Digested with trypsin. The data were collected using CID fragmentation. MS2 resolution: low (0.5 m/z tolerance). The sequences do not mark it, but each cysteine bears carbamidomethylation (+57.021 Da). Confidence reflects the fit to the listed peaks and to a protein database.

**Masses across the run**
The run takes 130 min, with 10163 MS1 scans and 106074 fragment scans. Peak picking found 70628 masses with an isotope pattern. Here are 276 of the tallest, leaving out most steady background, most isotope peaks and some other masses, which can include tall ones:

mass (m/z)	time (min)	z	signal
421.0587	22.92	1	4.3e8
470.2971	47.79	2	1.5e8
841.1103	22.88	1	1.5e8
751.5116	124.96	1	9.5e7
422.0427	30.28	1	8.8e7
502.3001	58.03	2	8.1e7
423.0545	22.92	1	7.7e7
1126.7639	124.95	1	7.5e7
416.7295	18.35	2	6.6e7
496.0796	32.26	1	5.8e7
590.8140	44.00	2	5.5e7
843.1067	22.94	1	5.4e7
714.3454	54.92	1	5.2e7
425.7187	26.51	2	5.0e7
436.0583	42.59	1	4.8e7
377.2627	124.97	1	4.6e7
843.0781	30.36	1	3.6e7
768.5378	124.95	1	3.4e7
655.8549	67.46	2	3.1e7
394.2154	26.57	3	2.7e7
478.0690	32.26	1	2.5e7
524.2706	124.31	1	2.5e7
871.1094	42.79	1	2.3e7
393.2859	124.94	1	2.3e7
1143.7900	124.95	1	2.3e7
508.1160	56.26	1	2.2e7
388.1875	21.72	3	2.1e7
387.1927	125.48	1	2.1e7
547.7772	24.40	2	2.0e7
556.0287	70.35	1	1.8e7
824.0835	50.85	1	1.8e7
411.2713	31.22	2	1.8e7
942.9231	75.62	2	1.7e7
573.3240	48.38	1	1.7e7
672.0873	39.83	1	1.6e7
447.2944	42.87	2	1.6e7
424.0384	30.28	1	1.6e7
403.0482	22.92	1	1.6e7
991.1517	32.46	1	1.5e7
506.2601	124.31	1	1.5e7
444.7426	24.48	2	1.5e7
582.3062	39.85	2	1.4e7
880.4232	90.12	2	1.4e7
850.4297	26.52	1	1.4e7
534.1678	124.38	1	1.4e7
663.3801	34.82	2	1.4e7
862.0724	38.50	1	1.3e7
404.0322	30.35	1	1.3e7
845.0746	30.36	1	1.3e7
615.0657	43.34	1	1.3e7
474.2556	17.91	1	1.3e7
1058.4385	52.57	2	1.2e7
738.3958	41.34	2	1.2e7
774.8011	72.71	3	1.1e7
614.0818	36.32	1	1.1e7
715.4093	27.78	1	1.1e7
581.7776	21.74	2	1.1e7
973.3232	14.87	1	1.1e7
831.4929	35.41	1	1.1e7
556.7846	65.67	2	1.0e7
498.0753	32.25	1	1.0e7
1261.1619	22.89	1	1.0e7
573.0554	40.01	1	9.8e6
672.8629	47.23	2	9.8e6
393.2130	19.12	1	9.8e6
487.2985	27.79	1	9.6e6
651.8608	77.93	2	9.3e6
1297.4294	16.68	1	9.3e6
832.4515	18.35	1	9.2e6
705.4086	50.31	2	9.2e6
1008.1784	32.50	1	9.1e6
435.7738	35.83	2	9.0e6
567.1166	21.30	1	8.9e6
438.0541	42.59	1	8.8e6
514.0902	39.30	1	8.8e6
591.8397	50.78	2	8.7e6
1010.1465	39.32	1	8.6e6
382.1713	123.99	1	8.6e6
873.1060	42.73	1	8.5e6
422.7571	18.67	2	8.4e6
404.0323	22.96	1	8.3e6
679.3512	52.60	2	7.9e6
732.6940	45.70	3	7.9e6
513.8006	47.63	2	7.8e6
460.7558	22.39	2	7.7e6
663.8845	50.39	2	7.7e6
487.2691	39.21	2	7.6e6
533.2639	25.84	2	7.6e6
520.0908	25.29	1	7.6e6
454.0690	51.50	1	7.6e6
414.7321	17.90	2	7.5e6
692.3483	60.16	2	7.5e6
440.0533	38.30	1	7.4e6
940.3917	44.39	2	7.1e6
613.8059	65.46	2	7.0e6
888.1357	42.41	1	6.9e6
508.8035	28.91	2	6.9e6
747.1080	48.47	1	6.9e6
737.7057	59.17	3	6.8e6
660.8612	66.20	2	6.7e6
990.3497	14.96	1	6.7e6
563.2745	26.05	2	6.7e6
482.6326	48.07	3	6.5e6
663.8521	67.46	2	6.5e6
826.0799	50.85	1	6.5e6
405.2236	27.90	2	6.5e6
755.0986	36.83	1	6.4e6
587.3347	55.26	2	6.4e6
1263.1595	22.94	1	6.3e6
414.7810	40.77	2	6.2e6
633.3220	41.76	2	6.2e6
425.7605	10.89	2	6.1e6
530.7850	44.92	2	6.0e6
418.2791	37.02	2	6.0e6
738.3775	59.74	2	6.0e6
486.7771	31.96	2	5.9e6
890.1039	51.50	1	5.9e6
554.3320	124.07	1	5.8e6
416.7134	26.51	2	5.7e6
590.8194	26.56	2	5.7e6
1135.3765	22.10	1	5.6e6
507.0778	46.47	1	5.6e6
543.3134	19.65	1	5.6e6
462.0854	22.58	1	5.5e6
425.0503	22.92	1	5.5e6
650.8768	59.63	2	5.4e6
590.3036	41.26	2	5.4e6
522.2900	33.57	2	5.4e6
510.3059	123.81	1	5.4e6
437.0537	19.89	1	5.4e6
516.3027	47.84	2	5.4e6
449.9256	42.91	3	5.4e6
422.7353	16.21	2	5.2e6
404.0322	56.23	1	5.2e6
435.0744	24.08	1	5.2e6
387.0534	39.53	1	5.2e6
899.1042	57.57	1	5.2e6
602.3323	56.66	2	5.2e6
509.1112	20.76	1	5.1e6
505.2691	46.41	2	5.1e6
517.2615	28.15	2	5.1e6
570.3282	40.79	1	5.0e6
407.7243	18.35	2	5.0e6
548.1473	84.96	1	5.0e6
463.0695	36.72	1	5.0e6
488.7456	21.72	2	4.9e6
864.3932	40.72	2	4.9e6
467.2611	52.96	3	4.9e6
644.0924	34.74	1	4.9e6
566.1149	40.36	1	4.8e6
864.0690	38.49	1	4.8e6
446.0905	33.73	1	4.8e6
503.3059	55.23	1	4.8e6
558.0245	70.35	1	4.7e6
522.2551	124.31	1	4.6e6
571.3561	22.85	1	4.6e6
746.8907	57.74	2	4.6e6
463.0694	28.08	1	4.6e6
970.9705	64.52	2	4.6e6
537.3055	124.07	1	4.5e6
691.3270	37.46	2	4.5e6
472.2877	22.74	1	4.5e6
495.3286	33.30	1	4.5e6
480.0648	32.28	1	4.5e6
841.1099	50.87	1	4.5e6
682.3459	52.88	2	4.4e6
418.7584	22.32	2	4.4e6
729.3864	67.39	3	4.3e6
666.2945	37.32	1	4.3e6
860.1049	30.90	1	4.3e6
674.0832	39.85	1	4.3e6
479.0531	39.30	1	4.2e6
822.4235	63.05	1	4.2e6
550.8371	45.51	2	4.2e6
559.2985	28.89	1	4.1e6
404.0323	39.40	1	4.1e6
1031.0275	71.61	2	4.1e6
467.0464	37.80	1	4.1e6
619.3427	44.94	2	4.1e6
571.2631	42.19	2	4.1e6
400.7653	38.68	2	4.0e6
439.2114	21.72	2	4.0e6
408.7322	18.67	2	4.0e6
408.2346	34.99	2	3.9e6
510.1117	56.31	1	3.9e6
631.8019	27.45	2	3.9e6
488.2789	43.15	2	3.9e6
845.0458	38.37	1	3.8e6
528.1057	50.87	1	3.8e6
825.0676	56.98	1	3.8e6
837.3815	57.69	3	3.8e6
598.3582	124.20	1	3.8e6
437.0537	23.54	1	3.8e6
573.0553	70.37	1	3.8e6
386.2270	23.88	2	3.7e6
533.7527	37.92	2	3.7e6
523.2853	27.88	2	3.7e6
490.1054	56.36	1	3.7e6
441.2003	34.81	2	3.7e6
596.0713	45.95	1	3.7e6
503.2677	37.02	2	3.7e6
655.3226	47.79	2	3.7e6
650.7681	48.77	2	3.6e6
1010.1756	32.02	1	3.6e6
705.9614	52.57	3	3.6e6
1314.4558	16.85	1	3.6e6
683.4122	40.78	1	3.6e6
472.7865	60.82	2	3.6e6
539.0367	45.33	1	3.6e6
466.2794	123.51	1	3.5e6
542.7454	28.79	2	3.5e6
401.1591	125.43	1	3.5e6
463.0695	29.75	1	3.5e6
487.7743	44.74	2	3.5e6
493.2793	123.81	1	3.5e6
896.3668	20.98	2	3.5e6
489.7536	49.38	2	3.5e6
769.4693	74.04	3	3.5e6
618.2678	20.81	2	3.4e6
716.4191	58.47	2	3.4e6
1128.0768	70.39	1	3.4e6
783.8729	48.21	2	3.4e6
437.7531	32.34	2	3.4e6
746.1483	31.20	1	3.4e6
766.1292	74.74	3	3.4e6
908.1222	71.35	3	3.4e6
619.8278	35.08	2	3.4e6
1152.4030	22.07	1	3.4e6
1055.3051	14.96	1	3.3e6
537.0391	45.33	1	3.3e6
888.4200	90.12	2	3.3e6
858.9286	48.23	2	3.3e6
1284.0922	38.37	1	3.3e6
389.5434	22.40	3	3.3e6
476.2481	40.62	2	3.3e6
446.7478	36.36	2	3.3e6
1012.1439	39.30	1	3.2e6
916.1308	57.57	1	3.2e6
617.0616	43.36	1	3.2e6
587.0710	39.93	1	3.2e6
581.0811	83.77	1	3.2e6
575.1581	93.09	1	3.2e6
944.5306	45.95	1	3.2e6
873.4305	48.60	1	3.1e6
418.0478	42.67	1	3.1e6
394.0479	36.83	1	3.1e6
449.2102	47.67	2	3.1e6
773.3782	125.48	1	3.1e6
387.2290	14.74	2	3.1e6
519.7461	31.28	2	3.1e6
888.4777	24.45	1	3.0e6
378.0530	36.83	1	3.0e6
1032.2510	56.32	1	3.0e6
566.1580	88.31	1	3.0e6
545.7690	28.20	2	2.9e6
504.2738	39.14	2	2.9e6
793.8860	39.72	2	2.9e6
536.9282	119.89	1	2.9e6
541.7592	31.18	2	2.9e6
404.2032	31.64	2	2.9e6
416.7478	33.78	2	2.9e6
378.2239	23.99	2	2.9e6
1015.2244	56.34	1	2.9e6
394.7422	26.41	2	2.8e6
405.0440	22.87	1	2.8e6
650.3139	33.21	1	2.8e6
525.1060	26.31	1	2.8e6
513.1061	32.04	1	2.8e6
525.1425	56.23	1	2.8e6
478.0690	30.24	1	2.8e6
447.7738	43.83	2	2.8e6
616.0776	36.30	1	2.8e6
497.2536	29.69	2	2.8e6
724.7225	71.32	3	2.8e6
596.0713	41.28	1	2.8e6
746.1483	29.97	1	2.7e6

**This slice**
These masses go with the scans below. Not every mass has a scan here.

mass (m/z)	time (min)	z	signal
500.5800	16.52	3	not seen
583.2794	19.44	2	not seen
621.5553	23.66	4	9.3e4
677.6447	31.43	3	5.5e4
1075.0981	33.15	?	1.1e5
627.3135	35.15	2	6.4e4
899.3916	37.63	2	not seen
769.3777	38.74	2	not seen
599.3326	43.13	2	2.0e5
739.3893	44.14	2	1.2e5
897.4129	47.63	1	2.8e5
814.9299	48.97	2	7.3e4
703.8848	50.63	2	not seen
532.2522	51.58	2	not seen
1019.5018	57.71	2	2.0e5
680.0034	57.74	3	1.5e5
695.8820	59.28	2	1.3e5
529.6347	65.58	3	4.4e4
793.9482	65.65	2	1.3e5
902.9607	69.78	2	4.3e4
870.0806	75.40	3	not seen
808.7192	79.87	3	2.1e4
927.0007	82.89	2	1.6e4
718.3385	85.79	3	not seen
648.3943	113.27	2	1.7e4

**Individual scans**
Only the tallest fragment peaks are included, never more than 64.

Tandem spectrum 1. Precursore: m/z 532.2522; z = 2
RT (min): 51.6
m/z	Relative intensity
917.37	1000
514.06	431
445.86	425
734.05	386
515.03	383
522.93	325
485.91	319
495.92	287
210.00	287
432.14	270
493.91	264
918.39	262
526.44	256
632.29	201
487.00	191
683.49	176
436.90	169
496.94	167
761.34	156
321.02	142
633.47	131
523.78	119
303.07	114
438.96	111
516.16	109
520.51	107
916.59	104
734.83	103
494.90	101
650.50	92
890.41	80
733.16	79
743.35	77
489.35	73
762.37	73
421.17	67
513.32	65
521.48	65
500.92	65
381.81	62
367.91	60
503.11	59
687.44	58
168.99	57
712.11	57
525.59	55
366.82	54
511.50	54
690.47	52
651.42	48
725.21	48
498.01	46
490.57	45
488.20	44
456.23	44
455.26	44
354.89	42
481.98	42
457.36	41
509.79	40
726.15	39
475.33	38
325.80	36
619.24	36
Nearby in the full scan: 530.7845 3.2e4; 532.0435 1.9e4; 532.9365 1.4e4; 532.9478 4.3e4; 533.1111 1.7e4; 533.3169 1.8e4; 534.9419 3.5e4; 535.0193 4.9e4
Peaks accounted for:
917.37	b8
445.86	y8²⁺
522.93	precursor-H2O²⁺
432.14	b3 or y4
918.39	b8 M+1
632.29	y6
761.34	y7
303.07	b2
890.41	y8
762.37	y7 M+1
513.32	b4-H2O
Candidates: {"[Acetyl]-MEEVTEGVK": 0.98}

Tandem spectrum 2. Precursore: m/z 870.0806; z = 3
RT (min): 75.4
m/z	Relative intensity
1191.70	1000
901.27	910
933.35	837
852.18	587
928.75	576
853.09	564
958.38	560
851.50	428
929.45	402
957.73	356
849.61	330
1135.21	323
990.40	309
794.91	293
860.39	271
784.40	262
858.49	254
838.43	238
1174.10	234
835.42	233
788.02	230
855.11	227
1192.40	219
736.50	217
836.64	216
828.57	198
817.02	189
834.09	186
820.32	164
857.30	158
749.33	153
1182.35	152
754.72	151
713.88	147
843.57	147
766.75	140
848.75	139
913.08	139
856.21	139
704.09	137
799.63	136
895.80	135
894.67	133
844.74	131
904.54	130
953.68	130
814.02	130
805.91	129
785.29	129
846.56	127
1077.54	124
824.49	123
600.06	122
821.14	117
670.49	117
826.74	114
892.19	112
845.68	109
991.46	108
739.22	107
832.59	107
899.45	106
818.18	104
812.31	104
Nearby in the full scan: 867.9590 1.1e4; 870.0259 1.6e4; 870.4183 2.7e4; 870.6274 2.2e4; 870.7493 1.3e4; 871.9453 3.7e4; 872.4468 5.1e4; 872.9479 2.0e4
Peaks accounted for: no assignments
Candidates: no peptide assigned

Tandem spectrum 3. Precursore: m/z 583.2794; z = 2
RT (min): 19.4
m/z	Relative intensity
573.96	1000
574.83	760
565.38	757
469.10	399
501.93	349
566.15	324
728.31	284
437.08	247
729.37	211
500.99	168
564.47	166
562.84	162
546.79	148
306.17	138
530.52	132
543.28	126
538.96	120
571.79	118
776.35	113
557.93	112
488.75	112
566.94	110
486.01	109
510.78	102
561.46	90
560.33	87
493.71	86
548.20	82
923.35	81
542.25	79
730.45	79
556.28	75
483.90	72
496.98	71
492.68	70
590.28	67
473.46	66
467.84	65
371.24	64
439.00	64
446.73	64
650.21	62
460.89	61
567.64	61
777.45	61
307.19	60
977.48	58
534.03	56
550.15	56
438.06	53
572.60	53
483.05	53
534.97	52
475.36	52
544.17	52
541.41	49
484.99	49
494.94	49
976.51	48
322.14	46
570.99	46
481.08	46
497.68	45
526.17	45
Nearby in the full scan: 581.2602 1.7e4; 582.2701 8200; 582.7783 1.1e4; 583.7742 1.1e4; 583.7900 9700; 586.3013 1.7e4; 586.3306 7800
Peaks accounted for:
538.96	y10²⁺
488.75	y4 or y9²⁺
Candidates: {"STSLGETQADR selected as M+1": 0.65}

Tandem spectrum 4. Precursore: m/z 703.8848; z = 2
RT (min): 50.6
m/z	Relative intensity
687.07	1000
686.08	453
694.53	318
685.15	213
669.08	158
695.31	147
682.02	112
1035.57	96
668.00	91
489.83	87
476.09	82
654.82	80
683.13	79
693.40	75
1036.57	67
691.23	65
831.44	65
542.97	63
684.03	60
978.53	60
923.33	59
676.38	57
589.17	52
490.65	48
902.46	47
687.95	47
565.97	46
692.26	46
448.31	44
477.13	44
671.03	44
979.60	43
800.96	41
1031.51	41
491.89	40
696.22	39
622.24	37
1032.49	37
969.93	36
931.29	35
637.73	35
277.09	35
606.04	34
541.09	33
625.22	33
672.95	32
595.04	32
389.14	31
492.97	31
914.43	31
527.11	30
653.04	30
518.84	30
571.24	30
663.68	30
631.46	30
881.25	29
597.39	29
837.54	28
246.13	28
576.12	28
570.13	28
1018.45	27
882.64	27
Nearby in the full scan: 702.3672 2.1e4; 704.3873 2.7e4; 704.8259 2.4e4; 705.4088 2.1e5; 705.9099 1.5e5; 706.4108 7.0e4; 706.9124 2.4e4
Peaks accounted for:
694.53	precursor-H2O²⁺
476.09	y4
831.44	y7
589.17	y5
902.46	y8
1031.51	y9
931.29	b8
277.09	b2
389.14	y3
914.43	b8-NH3
571.24	y5-H2O
576.12	b5
1018.45	b9
Candidates: {"LYVEANQISTLR": 0.99}

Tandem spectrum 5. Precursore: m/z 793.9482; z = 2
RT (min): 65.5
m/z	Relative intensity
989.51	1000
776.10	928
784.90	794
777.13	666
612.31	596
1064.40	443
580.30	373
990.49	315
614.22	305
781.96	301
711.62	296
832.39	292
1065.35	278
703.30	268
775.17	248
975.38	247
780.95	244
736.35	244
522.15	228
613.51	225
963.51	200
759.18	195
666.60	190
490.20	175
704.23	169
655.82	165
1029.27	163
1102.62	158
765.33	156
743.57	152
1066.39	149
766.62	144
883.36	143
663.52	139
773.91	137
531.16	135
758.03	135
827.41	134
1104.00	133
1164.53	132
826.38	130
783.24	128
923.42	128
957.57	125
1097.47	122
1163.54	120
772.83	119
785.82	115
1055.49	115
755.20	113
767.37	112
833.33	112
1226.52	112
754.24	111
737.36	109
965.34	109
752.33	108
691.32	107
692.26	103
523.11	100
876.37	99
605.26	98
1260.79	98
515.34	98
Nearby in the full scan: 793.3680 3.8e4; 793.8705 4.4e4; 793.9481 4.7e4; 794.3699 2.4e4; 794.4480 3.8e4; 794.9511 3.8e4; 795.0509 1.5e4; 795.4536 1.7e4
Peaks accounted for:
989.51	y9
784.90	precursor-H2O²⁺
612.31	y6
580.30	b7-H2O
990.49	y9 M+1
975.38	b10
1102.62	y10
826.38	y8
876.37	b9
1260.79	y12
515.34	y5
Candidates: {"VGVAGTIYDVPGIVAR": 0.99}

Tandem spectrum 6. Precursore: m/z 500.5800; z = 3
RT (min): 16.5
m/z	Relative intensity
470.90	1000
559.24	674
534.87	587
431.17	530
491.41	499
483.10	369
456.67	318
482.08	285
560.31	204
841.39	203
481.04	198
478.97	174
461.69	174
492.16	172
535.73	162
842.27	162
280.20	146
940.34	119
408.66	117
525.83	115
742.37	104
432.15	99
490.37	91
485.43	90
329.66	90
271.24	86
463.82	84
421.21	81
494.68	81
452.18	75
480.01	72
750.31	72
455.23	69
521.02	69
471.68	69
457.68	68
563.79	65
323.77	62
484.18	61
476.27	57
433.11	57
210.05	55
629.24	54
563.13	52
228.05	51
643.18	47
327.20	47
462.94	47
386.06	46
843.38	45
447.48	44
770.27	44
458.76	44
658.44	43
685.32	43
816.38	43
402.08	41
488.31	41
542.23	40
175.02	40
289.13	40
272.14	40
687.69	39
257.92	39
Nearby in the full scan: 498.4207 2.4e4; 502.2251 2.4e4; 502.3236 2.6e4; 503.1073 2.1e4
Peaks accounted for:
470.90	b9²⁺
559.24	y5
534.87	b10²⁺
431.17	y4
560.31	y5 M+1
841.39	b8
461.69	b9-H2O²⁺
280.20	y5²⁺
940.34	b9
525.83	b10-H2O²⁺
432.15	y4 M+1
485.43	y9-H2O²⁺
329.66	y6²⁺
228.05	y2-H2O
770.27	b7
658.44	y6
542.23	y5-NH3
175.02	y1
Candidates: {"STVHSEEAVQGQAR selected as M+1": 0.99}

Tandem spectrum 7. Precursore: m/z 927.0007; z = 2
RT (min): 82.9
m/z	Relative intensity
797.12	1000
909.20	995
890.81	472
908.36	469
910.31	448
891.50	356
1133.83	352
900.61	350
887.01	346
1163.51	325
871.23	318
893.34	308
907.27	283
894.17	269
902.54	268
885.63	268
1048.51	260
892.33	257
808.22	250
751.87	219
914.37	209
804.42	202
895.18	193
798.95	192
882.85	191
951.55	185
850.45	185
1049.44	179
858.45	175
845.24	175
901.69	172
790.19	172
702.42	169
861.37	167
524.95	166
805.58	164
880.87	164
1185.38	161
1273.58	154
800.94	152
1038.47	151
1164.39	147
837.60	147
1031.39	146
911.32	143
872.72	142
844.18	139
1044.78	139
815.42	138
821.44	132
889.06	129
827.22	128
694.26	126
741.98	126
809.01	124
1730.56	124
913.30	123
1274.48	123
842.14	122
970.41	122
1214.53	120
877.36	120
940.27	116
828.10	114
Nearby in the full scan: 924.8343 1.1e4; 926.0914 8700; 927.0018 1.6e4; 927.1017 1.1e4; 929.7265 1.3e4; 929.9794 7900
Peaks accounted for:
797.12	y15²⁺
1163.51	b11
902.54	b9
804.42	y7
951.55	y8
702.42	b7
1038.47	y9
1164.39	b11 M+1
815.42	b8
Candidates: {"LFPASSVISFNPAIFSR": 0.90}

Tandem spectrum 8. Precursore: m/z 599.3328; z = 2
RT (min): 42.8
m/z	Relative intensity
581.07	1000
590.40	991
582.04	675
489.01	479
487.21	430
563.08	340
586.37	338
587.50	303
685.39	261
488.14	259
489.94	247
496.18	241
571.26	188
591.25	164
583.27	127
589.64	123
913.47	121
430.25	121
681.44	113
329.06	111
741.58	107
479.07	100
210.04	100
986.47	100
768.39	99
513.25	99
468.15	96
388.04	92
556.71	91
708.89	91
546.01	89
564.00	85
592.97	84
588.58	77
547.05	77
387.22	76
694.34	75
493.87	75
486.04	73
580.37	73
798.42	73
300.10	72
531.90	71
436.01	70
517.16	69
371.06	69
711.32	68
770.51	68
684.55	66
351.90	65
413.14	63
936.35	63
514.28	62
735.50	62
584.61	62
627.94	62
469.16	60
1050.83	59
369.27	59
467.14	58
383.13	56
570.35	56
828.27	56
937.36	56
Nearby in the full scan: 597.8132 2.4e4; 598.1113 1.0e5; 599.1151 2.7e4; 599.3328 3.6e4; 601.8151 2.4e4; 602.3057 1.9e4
Peaks accounted for:
590.40	precursor-H2O²⁺
487.21	y5
586.37	y6
685.39	y7
496.18	b5-NH3
913.47	y9
430.25	y4
329.06	y3
768.39	b8
513.25	b5
694.34	b7-NH3
798.42	y8
711.32	b7
413.14	y4-NH3
383.13	b4-NH3
Candidates: {"QGVDIVVGTPGR": 0.99}

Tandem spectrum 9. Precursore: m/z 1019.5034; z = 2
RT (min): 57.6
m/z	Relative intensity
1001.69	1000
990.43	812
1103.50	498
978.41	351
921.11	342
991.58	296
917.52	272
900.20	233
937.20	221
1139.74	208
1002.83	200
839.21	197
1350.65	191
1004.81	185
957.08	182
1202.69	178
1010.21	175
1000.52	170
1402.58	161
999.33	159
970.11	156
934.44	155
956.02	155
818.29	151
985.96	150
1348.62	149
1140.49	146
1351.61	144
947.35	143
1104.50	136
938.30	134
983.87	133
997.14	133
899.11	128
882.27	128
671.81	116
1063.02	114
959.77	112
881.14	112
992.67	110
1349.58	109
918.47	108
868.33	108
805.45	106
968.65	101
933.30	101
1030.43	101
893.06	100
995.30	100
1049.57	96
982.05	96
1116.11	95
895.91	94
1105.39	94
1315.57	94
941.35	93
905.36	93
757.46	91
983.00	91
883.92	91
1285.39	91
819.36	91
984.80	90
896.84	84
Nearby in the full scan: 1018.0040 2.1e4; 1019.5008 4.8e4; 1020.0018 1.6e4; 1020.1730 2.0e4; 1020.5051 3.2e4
Peaks accounted for:
990.43	y9
1103.50	y10
991.58	y9 M+1
1202.69	y11
818.29	b8-H2O
1104.50	y10 M+1
805.45	y7
933.30	y8
1030.43	b10-H2O
1315.57	y12
Candidates: {"TYNSAADLVLGQTTEETPK": 0.90}

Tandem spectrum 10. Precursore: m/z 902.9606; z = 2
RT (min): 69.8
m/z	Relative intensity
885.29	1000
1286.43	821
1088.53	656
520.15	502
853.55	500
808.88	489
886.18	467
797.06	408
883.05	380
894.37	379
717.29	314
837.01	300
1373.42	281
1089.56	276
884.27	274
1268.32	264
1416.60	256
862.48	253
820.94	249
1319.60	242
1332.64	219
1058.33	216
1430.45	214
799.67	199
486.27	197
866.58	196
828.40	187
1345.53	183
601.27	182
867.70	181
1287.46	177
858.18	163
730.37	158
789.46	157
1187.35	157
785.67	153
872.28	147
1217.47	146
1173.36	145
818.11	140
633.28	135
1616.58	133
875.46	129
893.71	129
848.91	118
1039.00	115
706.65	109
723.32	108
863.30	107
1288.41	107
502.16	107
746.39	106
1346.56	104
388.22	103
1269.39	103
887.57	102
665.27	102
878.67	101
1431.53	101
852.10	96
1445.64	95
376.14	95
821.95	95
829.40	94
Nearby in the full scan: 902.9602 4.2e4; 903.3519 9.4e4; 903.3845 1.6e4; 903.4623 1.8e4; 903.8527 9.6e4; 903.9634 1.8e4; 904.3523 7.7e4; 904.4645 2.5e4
Peaks accounted for:
1088.53	y10
797.06	y14²⁺
894.37	precursor-H2O²⁺
717.29	b6
1089.56	y10 M+1
1416.60	b13
1319.60	b12
1332.64	y12
486.27	y4
601.27	y5
789.46	y7
1217.47	y11
723.32	y13²⁺
1445.64	y13
Candidates: {"LVFLDEPTTGMDPITR": 0.99}

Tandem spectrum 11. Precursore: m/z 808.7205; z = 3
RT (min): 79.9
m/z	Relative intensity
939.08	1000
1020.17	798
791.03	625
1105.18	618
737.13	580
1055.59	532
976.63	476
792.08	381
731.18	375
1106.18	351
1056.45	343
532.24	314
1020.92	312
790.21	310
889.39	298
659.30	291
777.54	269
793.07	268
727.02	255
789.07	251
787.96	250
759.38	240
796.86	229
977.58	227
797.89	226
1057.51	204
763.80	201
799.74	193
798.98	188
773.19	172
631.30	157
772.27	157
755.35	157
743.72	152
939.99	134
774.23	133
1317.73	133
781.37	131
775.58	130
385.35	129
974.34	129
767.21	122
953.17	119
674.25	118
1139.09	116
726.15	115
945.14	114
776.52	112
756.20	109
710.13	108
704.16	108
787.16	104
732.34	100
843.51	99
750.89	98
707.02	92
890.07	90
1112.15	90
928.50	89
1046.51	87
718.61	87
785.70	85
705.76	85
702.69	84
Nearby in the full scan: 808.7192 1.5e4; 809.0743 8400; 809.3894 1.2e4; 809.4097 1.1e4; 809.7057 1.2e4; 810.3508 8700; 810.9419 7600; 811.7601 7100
Peaks accounted for:
1020.17	y18²⁺
791.03	b15²⁺
1105.18	y20²⁺
737.13	y20³⁺
1055.59	y19²⁺
976.63	y17²⁺
790.21	y14²⁺
385.35	b4
1139.09	b21²⁺
704.16	y19³⁺
843.51	y7
Candidates: {"DVVASPFEDLHGVTLFDESM[Oxidation]AK selected as M+1": 0.90}

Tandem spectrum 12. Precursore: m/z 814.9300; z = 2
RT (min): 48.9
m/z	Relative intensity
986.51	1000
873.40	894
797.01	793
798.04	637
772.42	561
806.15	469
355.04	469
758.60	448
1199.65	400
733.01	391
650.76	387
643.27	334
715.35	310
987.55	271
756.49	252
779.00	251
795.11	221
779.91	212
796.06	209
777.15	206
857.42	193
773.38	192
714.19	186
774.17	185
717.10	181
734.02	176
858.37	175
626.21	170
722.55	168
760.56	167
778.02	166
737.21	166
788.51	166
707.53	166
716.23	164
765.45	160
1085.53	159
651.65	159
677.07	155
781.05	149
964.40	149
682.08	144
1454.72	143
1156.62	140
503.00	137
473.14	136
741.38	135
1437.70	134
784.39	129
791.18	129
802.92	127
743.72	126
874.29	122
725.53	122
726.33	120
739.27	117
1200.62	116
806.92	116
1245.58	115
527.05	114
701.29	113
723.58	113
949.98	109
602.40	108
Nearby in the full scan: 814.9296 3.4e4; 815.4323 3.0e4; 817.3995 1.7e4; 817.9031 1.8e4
Peaks accounted for:
986.51	y9
873.40	y8
772.42	y7
806.15	precursor-H2O²⁺
1199.65	y11
643.27	b6
715.35	y6
987.55	y9 M+1
756.49	b7
857.42	b8
773.38	y7 M+1
626.21	b6-NH3
716.23	y6 M+1
1085.53	y10
1454.72	b14
1156.62	b11
473.14	y4
1437.70	b14-NH3
874.29	y8 M+1
739.27	b7-NH3
1200.62	y11 M+1
Candidates: {"MGQINVLTGNQGQIR": 0.99}

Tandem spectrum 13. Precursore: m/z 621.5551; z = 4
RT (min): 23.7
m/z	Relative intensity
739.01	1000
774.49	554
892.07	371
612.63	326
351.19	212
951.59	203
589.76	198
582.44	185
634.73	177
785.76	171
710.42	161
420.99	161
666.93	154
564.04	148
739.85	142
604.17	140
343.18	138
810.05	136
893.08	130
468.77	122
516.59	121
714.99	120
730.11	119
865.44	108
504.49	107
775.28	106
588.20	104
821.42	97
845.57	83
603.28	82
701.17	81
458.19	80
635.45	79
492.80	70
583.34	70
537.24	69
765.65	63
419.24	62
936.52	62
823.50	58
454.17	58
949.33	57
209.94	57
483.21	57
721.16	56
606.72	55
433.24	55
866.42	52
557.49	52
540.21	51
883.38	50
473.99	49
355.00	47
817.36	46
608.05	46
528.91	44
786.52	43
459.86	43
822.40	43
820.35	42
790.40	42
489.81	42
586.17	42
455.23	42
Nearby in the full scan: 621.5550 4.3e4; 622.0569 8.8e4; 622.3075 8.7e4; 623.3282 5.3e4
Peaks accounted for:
739.01	y14²⁺
774.49	y15²⁺
892.07	b19²⁺
351.19	y6²⁺
951.59	y19²⁺
582.44	b6
634.73	y19³⁺
785.76	y24³⁺
710.42	y13²⁺
666.93	y12²⁺
564.04	y17³⁺
343.18	y3
810.05	y16²⁺
468.77	b10²⁺
865.44	b9
504.49	b11²⁺
845.57	y17²⁺
458.19	y4
583.34	b6 M+1
936.52	b10
483.21	b5
433.24	b9²⁺
866.42	b9 M+1
586.17	y5
Candidates: {"KPSAVVPDAAAGSSGDKEDDKDAPR": 0.99}

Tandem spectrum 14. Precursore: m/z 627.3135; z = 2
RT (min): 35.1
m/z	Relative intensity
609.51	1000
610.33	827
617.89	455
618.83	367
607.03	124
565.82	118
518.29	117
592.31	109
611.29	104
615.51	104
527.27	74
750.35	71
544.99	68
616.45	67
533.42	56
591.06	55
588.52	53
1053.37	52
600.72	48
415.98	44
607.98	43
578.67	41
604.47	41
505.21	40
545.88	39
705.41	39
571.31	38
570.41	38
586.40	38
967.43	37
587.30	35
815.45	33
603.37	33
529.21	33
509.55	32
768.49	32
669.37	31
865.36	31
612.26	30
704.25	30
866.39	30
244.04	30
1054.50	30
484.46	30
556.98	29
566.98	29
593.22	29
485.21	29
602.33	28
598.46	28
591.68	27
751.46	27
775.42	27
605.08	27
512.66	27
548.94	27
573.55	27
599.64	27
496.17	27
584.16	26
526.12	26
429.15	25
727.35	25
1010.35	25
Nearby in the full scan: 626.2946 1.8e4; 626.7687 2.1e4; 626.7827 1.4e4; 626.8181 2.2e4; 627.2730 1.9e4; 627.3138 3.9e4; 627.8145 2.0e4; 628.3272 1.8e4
Peaks accounted for:
617.89	precursor-H2O²⁺
518.29	y10-H2O²⁺
592.31	y6
705.41	y7
244.04	y2
593.22	y6 M+1
429.15	y5
1010.35	b10
Candidates: {"ISSTCLYGGAPK": 0.99}

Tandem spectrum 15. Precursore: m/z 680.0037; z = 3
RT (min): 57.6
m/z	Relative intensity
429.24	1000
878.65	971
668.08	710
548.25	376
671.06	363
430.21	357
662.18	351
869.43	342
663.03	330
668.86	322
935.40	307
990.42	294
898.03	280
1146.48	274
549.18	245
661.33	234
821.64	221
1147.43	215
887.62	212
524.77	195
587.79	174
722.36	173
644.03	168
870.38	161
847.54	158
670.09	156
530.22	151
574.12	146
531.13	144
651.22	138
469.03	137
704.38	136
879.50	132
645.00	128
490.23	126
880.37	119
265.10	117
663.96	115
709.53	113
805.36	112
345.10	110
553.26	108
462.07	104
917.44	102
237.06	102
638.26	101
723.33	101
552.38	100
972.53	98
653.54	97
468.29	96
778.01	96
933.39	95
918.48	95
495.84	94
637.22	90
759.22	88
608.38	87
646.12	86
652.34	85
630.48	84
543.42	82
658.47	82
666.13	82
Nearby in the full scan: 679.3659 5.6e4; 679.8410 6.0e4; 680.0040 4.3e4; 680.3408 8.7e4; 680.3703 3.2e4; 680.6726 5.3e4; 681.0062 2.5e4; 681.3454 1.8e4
The same neutral mass as scan 9, at another charge and at about the same time. The peaks in common include scan 9's y7, y8 and y9.
Peaks accounted for:
878.65	y17-H2O²⁺
668.08	b13²⁺
935.40	b9
990.42	y9
898.03	b17²⁺
887.62	y17²⁺
524.77	b10²⁺
847.54	b16²⁺
704.38	y6
265.10	b2
709.53	b14-H2O²⁺
805.36	y7
345.10	y3
553.26	b11²⁺
237.06	a2
552.38	y10²⁺
468.29	b9²⁺
933.39	y8
495.84	y9²⁺
608.38	b6 or b12-H2O²⁺
658.47	y12²⁺
Candidates: {"TYNSAADLVLGQTTEETPK": 0.99}

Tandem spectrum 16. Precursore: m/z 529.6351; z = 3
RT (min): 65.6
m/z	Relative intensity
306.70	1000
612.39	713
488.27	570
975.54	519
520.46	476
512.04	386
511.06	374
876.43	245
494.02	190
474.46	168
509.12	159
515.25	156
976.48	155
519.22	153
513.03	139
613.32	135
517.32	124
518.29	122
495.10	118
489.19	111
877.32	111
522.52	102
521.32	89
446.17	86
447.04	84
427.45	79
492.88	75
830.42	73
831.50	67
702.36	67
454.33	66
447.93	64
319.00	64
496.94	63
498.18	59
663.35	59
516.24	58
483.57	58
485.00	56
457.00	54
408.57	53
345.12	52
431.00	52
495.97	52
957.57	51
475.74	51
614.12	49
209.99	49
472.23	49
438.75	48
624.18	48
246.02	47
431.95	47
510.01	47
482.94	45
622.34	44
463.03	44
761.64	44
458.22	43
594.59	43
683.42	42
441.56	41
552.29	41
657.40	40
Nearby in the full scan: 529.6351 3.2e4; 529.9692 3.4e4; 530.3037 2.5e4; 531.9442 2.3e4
Same neutral mass as scan 5, in a different charge state and at about the same time. Recurring here: that scan's b9, b10, y5 and y6.
Peaks accounted for:
306.70	y6²⁺
612.39	y6
488.27	b10²⁺
975.54	b10
876.43	b9
515.25	y5
976.48	b10 M+1
613.32	y6 M+1
877.32	b9 M+1
516.24	y5 M+1
345.12	y3
438.75	b9²⁺
246.02	y2
Candidates: {"VGVAGTIYDVPGIVAR": 0.99}

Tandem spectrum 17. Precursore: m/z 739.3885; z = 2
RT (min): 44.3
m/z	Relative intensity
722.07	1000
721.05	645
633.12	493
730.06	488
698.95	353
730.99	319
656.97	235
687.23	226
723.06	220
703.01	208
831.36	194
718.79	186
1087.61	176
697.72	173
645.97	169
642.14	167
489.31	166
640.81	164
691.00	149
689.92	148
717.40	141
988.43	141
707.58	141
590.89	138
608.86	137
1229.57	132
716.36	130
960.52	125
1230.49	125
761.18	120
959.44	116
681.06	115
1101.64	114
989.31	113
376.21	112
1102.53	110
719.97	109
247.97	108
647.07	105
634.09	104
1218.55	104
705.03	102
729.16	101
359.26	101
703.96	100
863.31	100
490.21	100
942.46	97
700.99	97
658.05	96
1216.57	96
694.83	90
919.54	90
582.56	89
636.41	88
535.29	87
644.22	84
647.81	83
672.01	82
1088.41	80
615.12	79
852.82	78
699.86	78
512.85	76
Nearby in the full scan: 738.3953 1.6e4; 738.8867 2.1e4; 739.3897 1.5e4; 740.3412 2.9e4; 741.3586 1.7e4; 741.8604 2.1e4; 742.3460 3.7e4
Peaks accounted for: no assignments
Candidates: none found

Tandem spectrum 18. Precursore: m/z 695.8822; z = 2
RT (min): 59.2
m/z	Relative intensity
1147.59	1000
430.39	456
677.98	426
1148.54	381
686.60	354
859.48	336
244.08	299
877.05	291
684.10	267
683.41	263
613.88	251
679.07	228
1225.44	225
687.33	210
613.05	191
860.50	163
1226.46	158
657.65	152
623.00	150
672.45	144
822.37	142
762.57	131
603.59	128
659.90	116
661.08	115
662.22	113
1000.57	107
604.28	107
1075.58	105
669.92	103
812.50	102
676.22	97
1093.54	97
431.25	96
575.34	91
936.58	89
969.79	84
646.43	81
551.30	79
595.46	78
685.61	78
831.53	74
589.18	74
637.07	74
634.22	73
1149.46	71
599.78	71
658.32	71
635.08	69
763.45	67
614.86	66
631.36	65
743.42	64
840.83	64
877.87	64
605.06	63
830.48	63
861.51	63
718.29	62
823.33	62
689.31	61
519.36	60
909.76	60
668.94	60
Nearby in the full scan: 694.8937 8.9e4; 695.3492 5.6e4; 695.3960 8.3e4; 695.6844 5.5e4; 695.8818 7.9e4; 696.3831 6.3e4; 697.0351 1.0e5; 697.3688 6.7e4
Peaks accounted for:
1147.59	b11
1148.54	b11 M+1
686.60	precursor-H2O²⁺
244.08	y2
623.00	b12²⁺
822.37	y7
1000.57	b10
1075.58	y10-H2O
1093.54	y10
551.30	b6-H2O
634.22	y5
718.29	y6-NH3
823.33	y7 M+1
519.36	y4
Candidates: {"LAIGTLSTDKFPQ": 0.99}

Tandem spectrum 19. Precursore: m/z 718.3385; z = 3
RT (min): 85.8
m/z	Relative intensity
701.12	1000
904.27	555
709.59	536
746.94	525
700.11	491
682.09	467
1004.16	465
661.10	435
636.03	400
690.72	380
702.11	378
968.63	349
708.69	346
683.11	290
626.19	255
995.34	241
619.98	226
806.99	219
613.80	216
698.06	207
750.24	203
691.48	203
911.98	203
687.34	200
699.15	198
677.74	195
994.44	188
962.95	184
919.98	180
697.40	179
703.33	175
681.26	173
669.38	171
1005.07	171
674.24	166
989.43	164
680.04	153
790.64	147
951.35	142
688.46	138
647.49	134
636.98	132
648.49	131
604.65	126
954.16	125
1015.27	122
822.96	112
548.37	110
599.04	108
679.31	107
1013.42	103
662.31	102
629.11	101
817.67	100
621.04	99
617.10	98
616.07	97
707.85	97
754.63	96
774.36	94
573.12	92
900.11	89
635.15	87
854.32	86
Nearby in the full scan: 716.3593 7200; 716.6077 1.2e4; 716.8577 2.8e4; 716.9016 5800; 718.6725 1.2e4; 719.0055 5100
Peaks accounted for:
904.27	b15²⁺
746.94	b12²⁺
1004.16	b17²⁺
661.10	y6
690.72	b11²⁺
968.63	b16²⁺
750.24	b6
994.44	b8
790.64	b13²⁺
774.36	y7
Candidates: {"YCGQLQMIQEQISNLEAQ": 0.60}

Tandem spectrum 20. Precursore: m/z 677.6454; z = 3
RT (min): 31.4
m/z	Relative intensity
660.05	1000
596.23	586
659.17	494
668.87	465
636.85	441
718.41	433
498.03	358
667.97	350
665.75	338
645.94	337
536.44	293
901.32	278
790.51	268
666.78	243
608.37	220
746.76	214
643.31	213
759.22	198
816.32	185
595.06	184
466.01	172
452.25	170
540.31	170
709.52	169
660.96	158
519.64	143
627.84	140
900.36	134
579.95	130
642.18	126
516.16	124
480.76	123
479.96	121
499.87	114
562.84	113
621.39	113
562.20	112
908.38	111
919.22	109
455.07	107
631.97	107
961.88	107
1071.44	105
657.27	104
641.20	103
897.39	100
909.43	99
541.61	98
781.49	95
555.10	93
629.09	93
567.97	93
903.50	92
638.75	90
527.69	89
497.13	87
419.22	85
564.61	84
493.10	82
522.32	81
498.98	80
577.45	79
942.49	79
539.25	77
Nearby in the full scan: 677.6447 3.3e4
Peaks accounted for:
596.23	y6
636.85	b12²⁺
718.41	b13²⁺
536.44	b9²⁺
790.51	b15²⁺
608.37	b11²⁺
746.76	b14²⁺
759.22	y7
816.32	y8
452.25	y4 or y9²⁺
900.36	b17²⁺
480.76	y10²⁺
562.20	y11²⁺
908.38	b8
1071.44	b9
903.50	y17²⁺ or y9
419.22	b7²⁺
942.49	y10-H2O
539.25	y5
Candidates: {"KPQQEEPAYGSGYGSGYGR": 0.99}

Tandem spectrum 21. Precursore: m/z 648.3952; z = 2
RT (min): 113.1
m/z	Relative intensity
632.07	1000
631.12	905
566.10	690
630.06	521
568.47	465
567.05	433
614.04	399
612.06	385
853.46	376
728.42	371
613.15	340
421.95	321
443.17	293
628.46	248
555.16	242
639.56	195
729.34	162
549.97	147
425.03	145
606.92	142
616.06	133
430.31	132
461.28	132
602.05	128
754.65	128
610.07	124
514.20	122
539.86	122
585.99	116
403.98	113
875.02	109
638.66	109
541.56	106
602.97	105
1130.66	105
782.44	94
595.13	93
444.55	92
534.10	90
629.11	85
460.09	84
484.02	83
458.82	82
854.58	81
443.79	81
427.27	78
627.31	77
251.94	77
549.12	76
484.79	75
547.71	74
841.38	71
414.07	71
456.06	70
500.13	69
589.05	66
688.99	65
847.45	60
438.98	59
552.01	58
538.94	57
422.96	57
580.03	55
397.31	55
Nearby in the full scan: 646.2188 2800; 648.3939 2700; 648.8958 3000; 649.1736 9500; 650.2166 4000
Peaks accounted for:
568.47	b5
853.46	b8
728.42	y7
443.17	y4
639.56	precursor-H2O²⁺
729.34	y7 M+1
514.20	y5
782.44	b7
854.58	b8 M+1
427.27	a4
841.38	y8
Candidates: {"DILLLDVAPLTL": 0.40}

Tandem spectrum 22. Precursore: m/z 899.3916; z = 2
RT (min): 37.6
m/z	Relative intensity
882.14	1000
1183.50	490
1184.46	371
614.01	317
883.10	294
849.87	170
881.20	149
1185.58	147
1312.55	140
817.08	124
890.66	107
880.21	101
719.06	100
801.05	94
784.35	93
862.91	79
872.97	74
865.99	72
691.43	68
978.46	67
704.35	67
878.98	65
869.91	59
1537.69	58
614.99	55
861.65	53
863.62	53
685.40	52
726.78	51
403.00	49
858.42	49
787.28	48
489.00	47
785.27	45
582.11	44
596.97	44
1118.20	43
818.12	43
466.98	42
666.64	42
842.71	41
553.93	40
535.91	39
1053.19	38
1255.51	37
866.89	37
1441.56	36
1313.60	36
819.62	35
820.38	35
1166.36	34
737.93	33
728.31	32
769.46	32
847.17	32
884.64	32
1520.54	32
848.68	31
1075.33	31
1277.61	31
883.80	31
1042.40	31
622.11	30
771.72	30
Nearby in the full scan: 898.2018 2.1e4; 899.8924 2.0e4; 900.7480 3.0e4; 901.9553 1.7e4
Peaks accounted for:
1312.55	y12
890.66	precursor-H2O²⁺
719.06	y6
978.46	y9
1255.51	y11
1441.56	y13
1313.60	y12 M+1
1166.36	b11
1520.54	b14-NH3
1277.61	b12-H2O
Candidates: {"NELEGYNSGDSEEINK": 0.99}

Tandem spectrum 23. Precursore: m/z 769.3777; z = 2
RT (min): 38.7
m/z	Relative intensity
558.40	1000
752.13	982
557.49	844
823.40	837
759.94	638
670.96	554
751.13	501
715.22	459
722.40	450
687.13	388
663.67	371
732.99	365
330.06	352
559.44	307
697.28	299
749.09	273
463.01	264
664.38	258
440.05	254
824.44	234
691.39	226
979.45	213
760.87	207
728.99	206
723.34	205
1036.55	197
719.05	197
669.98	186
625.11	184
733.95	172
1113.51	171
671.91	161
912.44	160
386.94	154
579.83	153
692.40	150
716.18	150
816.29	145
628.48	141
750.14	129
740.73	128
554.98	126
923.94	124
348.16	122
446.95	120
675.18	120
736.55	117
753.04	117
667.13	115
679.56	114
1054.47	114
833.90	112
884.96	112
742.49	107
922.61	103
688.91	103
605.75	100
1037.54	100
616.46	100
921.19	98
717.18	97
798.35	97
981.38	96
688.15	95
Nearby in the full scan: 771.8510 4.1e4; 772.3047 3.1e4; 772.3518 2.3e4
Peaks accounted for:
823.40	y7
715.22	b8
722.40	y6
697.28	b8-H2O
824.44	y7 M+1
979.45	y9
723.34	y6 M+1
1036.55	y10
1113.51	b12
716.18	b8 M+1
816.29	b9
922.61	y8
1037.54	y10 M+1
798.35	b9-H2O
Candidates: {"AATEEGGVTPSIYSR": 0.99}

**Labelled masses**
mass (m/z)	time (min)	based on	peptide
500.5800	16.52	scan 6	STVHSEEAVQGQAR selected as M+1
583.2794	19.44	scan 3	STSLGETQADR selected as M+1 (uncertain)
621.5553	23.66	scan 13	KPSAVVPDAAAGSSGDKEDDKDAPR
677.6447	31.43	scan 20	KPQQEEPAYGSGYGSGYGR
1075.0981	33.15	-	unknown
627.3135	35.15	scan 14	ISSTCLYGGAPK
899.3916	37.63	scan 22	NELEGYNSGDSEEINK
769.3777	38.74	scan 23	AATEEGGVTPSIYSR
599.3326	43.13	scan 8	QGVDIVVGTPGR
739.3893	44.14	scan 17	unknown
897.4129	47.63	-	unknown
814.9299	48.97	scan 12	MGQINVLTGNQGQIR
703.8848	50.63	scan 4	LYVEANQISTLR
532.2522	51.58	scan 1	[Acetyl]-MEEVTEGVK
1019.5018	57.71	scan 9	TYNSAADLVLGQTTEETPK
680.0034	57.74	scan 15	TYNSAADLVLGQTTEETPK
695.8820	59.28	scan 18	LAIGTLSTDKFPQ
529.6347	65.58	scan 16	VGVAGTIYDVPGIVAR
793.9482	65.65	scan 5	VGVAGTIYDVPGIVAR
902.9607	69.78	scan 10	LVFLDEPTTGMDPITR
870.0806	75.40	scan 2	unknown
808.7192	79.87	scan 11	DVVASPFEDLHGVTLFDESM[Oxidation]AK selected as M+1
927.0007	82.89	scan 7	LFPASSVISFNPAIFSR
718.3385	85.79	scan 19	YCGQLQMIQEQISNLEAQ (uncertain)
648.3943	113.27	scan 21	DILLLDVAPLTL (only a guess)